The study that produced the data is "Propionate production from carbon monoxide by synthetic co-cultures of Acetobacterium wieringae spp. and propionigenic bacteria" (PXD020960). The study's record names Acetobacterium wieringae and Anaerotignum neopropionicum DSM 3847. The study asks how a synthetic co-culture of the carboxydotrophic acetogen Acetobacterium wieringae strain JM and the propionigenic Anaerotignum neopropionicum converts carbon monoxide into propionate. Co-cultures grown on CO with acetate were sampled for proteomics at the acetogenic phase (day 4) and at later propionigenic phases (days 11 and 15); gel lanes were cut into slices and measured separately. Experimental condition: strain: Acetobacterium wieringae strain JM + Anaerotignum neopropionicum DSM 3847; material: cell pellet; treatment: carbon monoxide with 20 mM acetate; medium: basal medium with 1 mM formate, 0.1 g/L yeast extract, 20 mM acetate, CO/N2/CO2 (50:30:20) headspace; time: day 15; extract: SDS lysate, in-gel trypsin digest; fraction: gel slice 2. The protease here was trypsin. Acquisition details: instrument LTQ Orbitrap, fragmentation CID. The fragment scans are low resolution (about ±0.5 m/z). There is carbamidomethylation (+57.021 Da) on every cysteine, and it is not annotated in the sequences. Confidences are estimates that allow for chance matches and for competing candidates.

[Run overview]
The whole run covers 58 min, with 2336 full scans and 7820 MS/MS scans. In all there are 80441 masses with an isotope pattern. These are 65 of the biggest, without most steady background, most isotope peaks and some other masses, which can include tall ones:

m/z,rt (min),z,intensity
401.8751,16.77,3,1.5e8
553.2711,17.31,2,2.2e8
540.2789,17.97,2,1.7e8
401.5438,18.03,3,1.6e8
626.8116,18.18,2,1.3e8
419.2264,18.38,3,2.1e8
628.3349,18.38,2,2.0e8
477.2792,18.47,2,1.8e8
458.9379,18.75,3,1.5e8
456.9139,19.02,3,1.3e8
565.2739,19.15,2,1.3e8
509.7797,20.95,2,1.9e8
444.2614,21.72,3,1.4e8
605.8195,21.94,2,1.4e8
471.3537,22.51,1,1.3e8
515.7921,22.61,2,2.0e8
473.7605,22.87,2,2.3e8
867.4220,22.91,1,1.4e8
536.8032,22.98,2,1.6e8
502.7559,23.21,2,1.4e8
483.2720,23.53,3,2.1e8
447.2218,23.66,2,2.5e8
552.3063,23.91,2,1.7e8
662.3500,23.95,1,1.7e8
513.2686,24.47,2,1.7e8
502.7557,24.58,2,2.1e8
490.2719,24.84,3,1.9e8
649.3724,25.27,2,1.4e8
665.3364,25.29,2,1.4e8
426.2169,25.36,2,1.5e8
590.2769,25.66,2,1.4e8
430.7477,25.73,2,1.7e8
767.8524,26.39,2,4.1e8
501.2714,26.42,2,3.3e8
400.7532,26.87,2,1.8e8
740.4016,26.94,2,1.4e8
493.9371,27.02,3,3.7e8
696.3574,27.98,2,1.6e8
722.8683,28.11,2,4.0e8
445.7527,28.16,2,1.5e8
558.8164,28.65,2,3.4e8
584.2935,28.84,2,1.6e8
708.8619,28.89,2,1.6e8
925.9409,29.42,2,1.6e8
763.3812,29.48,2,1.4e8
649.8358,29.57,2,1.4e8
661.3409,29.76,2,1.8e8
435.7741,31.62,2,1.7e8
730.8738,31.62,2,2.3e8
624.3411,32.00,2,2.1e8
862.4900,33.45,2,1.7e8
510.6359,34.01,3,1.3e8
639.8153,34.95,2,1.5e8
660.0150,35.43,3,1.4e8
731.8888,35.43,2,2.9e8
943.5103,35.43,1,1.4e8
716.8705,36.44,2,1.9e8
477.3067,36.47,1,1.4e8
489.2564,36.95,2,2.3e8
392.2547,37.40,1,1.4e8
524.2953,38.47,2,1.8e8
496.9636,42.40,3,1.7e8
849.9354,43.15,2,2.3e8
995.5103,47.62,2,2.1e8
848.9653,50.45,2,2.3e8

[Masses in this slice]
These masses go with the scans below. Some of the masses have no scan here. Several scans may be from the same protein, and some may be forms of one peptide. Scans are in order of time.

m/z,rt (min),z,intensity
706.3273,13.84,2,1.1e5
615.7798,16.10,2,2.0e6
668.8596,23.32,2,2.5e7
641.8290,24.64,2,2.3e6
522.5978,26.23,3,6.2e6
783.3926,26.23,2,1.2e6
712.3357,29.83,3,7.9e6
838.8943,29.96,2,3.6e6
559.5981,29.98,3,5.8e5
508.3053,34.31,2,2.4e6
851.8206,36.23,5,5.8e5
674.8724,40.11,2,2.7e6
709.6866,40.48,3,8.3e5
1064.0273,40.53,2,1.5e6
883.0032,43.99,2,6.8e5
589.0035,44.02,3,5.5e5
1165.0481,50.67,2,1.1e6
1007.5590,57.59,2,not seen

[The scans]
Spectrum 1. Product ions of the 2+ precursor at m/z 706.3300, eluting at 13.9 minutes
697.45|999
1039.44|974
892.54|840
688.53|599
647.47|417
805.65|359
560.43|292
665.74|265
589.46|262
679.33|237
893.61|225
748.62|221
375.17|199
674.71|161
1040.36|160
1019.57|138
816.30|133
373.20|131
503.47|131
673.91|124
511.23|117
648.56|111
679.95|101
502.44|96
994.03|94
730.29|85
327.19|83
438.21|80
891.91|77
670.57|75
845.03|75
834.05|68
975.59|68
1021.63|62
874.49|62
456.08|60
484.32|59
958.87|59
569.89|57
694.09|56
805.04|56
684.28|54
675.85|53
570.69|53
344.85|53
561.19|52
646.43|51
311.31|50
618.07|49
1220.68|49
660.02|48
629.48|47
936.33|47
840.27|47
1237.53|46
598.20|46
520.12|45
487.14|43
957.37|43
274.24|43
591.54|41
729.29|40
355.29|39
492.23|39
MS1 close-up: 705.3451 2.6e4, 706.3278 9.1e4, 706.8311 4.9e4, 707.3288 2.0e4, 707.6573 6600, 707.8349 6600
Peak assignments:
- 503.47: y4
- 560.43: y5
- 647.47: y6
- 748.62: y7
- 805.65: y8
- 892.54: y9
- 1039.44: y10
- 569.89: y11(2+)
- 274.24: b3
- 373.20: b4
- 1237.53: b13
- 629.48: y6-H2O
- 874.49: y9-H2O
- 1021.63: y10-H2O
- 355.29: b4-H2O
- 502.44: b5-H2O
- 646.43: b7-H2O
- 1019.57: b11-H2O
- 1220.68: b13-NH3
- 492.23: a5
- 375.17: y3 or y7(2+)
- 589.46: b6-H2O or y12-H2O(2+)
- 697.45: prec-H2O(2+)
- 648.56: y6 isotope
- 893.61: y9 isotope
- 1040.36: y10 isotope
Peptide candidates:
  TDGVM(+15.99)SGTSGQSLR | very high

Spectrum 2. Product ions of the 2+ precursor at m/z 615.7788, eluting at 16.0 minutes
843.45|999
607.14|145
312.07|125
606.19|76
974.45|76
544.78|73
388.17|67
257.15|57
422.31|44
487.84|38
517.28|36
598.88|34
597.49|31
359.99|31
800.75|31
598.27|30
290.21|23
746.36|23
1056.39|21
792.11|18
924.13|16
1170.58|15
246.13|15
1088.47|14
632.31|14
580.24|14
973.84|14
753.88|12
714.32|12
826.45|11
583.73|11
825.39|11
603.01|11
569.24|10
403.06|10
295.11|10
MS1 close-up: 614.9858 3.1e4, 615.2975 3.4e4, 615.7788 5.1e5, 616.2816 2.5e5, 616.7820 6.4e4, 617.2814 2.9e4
Peak assignments:
- 290.21: y2
- 517.28: y4
- 746.36: y6
- 843.45: y7
- 422.31: y7(2+)
- 974.45: y8
- 487.84: y8(2+)
- 544.78: y9(2+)
- 257.15: b3
- 388.17: b4
- 714.32: b7
- 1056.39: b10
- 825.39: y7-H2O
Peptide candidates:
  AANMPNDNIDR | very high

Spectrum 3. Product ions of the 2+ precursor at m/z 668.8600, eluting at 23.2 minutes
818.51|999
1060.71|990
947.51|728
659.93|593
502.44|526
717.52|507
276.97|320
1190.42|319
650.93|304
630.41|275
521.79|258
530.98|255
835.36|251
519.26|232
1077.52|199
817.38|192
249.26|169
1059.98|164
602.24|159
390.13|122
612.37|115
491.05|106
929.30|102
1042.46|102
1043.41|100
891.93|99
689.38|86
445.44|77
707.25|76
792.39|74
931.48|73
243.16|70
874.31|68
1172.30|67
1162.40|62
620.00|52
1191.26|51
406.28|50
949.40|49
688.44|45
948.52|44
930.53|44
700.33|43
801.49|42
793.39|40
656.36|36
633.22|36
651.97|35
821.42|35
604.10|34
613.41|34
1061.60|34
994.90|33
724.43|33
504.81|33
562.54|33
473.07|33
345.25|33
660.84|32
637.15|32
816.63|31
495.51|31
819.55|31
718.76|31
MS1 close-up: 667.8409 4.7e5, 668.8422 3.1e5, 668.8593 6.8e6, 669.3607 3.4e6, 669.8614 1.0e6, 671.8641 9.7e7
Peak assignments:
- 445.44: y4
- 502.44: y5
- 630.41: y6
- 717.52: y7
- 818.51: y8
- 947.51: y9
- 1060.71: y10
- 530.98: y10(2+)
- 276.97: b2
- 390.13: b3
- 519.26: b4
- 707.25: b6
- 835.36: b7
- 949.40: b9
- 1077.52: b10
- 1190.42: b11
- 243.16: y2-NH3
- 700.33: y7-NH3
- 801.49: y8-NH3
- 1042.46: y10-H2O
- 521.79: y10-H2O(2+)
- 602.24: b5-H2O
- 689.38: b6-H2O
- 817.38: b7-H2O
- 874.31: b8-H2O
- 931.48: b9-H2O
- 249.26: a2
- 612.37: y11(2+) or y6-H2O
- 659.93: prec-H2O(2+)
- 819.55: y8 isotope
- 948.52: y9 isotope
- 1061.60: y10 isotope
- 1191.26: b11 isotope
Peptide candidates:
  IYLETSQGGQLK | very high

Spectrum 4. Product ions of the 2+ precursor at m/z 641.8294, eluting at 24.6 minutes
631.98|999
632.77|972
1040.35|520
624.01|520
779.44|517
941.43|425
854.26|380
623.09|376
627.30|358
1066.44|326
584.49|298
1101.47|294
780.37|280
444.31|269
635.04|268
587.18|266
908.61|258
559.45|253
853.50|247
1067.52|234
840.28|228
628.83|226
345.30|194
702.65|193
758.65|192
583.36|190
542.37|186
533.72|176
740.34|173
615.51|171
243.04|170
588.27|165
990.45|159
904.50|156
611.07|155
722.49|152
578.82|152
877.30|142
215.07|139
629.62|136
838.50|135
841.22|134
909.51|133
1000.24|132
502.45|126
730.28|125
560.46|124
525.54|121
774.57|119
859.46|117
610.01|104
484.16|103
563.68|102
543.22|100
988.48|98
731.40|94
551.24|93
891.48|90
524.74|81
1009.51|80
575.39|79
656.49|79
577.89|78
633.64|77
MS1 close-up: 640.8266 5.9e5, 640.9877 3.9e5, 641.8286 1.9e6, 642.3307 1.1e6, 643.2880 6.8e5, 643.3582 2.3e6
Peak assignments:
- 345.30: y3
- 444.31: y4
- 779.44: y7
- 908.61: y8
- 1009.51: y9
- 1066.44: y10
- 584.49: y11(2+)
- 215.07: b2
- 502.45: b5
- 891.48: y8-NH3
- 575.39: y11-H2O(2+)
- 484.16: b5-H2O
- 559.45: y5 or b6
- 722.49: y6 or b7
- 631.98: prec-H2O(2+)
- 780.37: y7 isotope
- 909.51: y8 isotope
- 1067.52: y10 isotope
Peptide candidates:
  LTGTEGYDVGIR at M+2 | very high

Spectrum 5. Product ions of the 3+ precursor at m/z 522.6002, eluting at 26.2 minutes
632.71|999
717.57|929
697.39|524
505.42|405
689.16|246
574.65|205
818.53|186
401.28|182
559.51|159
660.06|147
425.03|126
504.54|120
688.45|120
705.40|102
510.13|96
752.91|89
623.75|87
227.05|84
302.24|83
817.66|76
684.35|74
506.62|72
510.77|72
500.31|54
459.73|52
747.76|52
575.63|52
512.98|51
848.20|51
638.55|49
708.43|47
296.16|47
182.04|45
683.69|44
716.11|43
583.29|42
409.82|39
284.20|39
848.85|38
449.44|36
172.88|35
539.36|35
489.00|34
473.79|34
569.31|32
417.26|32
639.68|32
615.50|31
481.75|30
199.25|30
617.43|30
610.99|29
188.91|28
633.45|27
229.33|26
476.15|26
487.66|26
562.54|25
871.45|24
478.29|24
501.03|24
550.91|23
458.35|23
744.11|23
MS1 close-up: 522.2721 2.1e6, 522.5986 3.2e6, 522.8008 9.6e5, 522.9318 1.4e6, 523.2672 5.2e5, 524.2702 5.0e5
Peak assignments:
- 401.28: y3
- 500.31: y4
- 615.50: y5
- 559.51: y10(2+)
- 632.71: y11(2+)
- 697.39: y12(2+)
- 302.24: b3
- 708.43: b7
- 284.20: b3-H2O
- 574.65: b11-H2O(2+) or b11-NH3(2+)
Peptide candidates:
  ATEFGSDKDDVLIR | very high

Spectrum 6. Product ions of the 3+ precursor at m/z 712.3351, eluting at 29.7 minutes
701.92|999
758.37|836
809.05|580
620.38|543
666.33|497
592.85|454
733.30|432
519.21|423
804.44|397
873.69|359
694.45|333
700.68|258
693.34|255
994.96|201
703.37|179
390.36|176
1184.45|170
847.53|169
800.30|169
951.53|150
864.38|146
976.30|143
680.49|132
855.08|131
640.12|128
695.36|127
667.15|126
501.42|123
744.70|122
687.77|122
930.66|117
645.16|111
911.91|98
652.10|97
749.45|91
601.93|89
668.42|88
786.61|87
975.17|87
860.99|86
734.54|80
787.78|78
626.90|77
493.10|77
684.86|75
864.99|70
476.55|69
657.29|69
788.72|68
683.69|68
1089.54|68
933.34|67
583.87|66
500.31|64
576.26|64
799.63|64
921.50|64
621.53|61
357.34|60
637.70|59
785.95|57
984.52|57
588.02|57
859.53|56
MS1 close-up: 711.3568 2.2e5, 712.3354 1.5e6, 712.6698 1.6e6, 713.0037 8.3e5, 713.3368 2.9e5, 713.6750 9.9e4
Peak assignments:
- 390.36: y3
- 519.21: y4
- 620.38: y5
- 733.30: y6
- 804.44: y7
- 951.53: y8
- 476.55: y8(2+)
- 984.52: b9
- 1184.45: b11
- 592.85: b11(2+)
- 666.33: b12(2+)
- 701.92: b13(2+)
- 809.05: b15(2+)
- 873.69: b16(2+)
- 930.66: b17(2+)
- 994.96: b18(2+)
- 680.49: y12-H2O(2+)
- 583.87: b11-H2O(2+)
- 657.29: b12-H2O(2+)
- 749.45: b14-H2O(2+)
- 758.37: b7 or b14(2+)
- 621.53: y5 isotope
Peptide candidates:
  YLDHTGAPEAEFALTENEK | very high

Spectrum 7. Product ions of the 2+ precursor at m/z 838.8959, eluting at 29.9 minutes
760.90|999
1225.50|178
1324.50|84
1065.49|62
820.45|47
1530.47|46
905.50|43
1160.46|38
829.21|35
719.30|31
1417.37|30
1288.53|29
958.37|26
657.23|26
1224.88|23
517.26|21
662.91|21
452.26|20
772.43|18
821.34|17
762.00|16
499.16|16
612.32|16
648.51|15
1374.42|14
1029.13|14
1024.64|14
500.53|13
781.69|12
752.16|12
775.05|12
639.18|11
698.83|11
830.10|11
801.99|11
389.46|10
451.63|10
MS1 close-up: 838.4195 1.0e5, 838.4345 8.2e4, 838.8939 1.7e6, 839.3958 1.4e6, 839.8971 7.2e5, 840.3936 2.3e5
Peak assignments:
- 517.26: y4
- 719.30: y6
- 905.50: y8
- 1065.49: y9
- 1225.50: y10
- 1324.50: y11
- 662.91: y11(2+)
- 760.90: y13(2+)
- 452.26: b5
- 612.32: b6
- 829.21: b8
- 958.37: b9
- 1160.46: b11
- 1288.53: b12
- 830.10: b8 isotope
Peptide candidates:
  GVPVVCCGEAMQELK | very high

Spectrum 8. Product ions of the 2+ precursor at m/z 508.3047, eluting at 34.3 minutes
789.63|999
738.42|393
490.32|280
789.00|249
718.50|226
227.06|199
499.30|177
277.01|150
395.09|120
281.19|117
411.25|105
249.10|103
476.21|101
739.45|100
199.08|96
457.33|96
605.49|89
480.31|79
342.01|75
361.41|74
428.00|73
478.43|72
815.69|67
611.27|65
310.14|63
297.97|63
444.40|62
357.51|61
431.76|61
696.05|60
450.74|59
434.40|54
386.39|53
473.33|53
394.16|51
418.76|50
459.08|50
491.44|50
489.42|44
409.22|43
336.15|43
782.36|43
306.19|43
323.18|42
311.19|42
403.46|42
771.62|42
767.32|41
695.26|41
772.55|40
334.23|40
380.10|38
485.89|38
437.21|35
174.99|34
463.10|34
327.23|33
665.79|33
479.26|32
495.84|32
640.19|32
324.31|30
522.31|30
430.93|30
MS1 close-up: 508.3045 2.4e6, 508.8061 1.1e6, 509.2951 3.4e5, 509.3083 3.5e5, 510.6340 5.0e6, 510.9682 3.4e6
Peak assignments:
- 361.41: y3
- 476.21: y4
- 605.49: y5
- 718.50: y6
- 789.63: y7
- 227.06: b2
- 411.25: b4
- 522.31: b5-H2O
- 738.42: b7-H2O
- 199.08: a2
- 499.30: prec-H2O(2+)
- 739.45: b7-H2O isotope
Peptide candidates:
  LLALEDTLK | very high

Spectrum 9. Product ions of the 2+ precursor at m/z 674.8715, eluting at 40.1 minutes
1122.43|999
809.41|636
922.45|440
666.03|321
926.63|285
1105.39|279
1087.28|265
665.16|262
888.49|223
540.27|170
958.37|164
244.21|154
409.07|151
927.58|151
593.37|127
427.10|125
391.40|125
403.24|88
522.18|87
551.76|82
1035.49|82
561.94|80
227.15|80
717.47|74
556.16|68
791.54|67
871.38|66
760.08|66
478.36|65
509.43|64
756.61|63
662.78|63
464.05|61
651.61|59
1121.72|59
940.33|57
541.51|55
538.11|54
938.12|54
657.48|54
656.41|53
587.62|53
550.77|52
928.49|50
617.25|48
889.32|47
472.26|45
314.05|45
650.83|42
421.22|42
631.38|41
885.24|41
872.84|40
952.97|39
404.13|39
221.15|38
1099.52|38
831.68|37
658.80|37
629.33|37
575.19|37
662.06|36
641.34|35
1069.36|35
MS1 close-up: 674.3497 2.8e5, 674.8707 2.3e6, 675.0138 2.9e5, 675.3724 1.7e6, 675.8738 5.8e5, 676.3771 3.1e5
Peak assignments:
- 244.21: y2
- 391.40: y3
- 478.36: y4
- 593.37: y5
- 809.41: y7
- 922.45: y8
- 1035.49: y9
- 1122.43: y10
- 561.94: y10(2+)
- 314.05: b3
- 427.10: b4
- 540.27: b5
- 756.61: b7
- 871.38: b8
- 958.37: b9
- 575.19: y5-H2O
- 409.07: b4-H2O
- 522.18: b5-H2O
- 940.33: b9-H2O
- 641.34: a6
- 1105.39: b10 or y10-NH3
- 666.03: prec-H2O(2+)
Peptide candidates:
  IISLLESDSFPK | very high

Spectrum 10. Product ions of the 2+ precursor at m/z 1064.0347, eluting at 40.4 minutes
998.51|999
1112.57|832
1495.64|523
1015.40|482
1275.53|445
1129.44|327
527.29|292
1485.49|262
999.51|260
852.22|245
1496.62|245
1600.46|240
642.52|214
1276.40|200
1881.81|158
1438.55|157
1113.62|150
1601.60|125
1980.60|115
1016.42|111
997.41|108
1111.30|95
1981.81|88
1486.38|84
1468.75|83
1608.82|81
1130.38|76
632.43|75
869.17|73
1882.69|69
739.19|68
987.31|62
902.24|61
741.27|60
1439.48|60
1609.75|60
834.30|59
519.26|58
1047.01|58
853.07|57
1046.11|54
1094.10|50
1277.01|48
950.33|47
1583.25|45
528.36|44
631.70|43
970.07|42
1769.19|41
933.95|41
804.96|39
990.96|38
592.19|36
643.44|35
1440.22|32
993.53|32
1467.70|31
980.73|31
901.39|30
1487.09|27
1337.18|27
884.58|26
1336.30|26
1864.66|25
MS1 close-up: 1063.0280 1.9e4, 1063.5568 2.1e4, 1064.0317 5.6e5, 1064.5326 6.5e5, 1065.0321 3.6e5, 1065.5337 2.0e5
Peak assignments:
- 527.29: y5
- 642.52: y6
- 741.27: y7
- 901.39: y8
- 998.51: y9
- 1112.57: y10
- 1275.53: y11
- 1438.55: y12
- 1495.64: y13
- 1608.82: y14
- 804.96: y14(2+)
- 933.95: y16(2+)
- 519.26: b4
- 632.43: b5
- 852.22: b7
- 1015.40: b8
- 1129.44: b9
- 1485.49: b12
- 1600.46: b13
- 1881.81: b16
- 834.30: b7-H2O
- 997.41: b8-H2O
- 1111.30: b9-H2O
- 1467.70: b12-H2O
- 1468.75: b12-NH3
- 1864.66: b16-NH3
- 987.31: a8
- 528.36: y5 isotope
- 643.44: y6 isotope
- 853.07: b7 isotope
- 999.51: y9 isotope
- 1016.42: b8 isotope
- 1113.62: y10 isotope
- 1130.38: b9 isotope
- 1276.40: y11 isotope
- 1439.48: y12 isotope
- 1486.38: b12 isotope
- 1496.62: y13 isotope
- 1601.60: b13 isotope
- 1609.75: y14 isotope
- 1882.69: b16 isotope
Peptide candidates:
  FIEEIGYYNPCVDPALVK | very high

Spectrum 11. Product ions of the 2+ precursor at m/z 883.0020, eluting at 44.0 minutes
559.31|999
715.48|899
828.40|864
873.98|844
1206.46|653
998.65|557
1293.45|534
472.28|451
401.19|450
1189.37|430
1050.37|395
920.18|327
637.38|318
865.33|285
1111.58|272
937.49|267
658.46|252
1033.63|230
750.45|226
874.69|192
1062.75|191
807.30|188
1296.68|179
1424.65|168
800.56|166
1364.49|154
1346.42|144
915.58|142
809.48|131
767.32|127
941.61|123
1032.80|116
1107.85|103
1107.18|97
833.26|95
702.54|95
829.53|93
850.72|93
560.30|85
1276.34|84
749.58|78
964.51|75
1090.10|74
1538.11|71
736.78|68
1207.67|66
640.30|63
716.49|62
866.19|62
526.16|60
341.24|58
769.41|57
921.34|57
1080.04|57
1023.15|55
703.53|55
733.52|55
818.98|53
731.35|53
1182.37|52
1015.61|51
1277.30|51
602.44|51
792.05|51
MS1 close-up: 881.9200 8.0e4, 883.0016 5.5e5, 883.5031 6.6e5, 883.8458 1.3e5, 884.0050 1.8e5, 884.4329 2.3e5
Peak assignments:
- 401.19: y3
- 472.28: y4
- 559.31: y5
- 658.46: y6
- 715.48: y7
- 828.40: y8
- 941.61: y9
- 998.65: y10
- 1111.58: y11
- 1296.68: y13
- 1424.65: y14
- 769.41: y15(2+)
- 818.98: y16(2+)
- 341.24: b3
- 767.32: b7
- 937.49: b9
- 1050.37: b10
- 1107.85: b11
- 1206.46: b12
- 640.30: y6-H2O
- 637.38: b6-NH3
- 750.45: b7-NH3
- 807.30: b8-NH3
- 1033.63: b10-NH3
- 873.98: prec-H2O(2+)
- 560.30: y5 isotope
- 716.49: y7 isotope
- 829.53: y8 isotope
Peptide candidates:
  QVIQNALGILGVSAPER | very high

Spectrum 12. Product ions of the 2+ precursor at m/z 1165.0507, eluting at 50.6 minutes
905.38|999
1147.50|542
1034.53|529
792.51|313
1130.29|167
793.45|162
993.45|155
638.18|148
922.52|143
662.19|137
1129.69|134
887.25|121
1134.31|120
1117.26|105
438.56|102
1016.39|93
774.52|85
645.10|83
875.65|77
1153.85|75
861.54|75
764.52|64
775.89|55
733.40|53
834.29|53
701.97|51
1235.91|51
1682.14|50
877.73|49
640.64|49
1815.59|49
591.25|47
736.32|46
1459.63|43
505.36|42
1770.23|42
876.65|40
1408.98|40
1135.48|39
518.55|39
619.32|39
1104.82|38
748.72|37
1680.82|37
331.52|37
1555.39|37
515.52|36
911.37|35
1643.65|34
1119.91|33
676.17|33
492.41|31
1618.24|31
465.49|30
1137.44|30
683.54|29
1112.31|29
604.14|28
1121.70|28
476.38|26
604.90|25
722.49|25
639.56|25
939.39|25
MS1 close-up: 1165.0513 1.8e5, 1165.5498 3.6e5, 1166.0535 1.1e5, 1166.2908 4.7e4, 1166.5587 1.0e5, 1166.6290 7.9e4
Peak assignments: none
Peptide candidates: unknown

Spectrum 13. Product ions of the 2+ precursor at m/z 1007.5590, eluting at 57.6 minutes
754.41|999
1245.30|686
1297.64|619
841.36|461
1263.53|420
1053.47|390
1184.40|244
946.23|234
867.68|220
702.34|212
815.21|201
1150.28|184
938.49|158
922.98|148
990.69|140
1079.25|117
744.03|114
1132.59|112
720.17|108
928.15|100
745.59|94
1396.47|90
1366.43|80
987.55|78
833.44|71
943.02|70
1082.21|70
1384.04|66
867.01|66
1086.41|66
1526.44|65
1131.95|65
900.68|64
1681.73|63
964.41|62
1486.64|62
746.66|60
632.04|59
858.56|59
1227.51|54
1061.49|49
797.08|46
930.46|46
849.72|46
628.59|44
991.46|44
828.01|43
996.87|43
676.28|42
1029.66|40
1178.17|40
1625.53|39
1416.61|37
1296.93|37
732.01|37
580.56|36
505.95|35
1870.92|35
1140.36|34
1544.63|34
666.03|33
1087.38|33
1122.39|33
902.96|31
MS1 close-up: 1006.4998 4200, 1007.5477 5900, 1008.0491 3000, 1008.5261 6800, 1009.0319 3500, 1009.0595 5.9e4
Peak assignments: none
Peptide candidates: not identified

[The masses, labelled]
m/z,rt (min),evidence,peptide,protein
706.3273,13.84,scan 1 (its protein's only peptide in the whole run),TDGVM(+15.99)SGTSGQSLR,DUF4430 domain-containing protein (A0A5D0WKK9) (rests on one peptide)
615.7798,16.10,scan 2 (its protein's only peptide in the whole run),AANMPNDNIDR,Probable transcriptional regulatory protein FXB42_13985 (A0A5D0WJB0) (rests on one peptide)
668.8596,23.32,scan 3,IYLETSQGGQLK,Desulfoferrodoxin (A0A136WI22)
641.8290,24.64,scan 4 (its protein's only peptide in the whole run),LTGTEGYDVGIR at M+2,DUF4430 domain-containing protein (A0A5D0WKK9) (rests on one peptide)
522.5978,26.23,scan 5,ATEFGSDKDDVLIR,argS
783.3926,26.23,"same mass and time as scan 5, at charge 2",ATEFGSDKDDVLIR,argS
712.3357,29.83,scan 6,YLDHTGAPEAEFALTENEK,Desulfoferrodoxin (A0A136WI22)
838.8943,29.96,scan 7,GVPVVCCGEAMQELK,Desulfoferrodoxin (A0A136WI22)
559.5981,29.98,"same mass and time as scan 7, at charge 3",GVPVVCCGEAMQELK,Desulfoferrodoxin (A0A136WI22)
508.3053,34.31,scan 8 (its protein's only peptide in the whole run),LLALEDTLK,clpB (rests on one peptide)
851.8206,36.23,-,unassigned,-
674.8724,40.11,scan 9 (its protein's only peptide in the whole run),IISLLESDSFPK,cas8c (rests on one peptide)
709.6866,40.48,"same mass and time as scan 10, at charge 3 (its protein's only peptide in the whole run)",FIEEIGYYNPCVDPALVK,rpsP (rests on one peptide)
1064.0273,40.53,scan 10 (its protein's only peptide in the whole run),FIEEIGYYNPCVDPALVK,rpsP (rests on one peptide)
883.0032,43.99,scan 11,QVIQNALGILGVSAPER,argS
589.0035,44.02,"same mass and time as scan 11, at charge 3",QVIQNALGILGVSAPER,argS
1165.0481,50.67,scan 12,unassigned,-
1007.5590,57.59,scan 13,unassigned,-

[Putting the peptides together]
- Scans 1 and 4: 2 peptides of DUF4430 domain-containing protein (FXB42_11860, A0A5D0WKK9, Acetobacterium wieringae). These scans cover residues 140-153 and 161-172 of its 276 residues.
- Scans 3, 6 and 7: 3 peptides of Desulfoferrodoxin (dfx_1, A0A136WI22, Anaerotignum neopropionicum). These scans cover residues 22-36 and 78-108 of its 126 residues.
- Scans 5 and 11: 2 peptides of Arginine--tRNA ligase (argS, A0A1F2PLS1, Acetobacterium wieringae). These scans cover residues 299-312 and 541-557 of its 558 residues.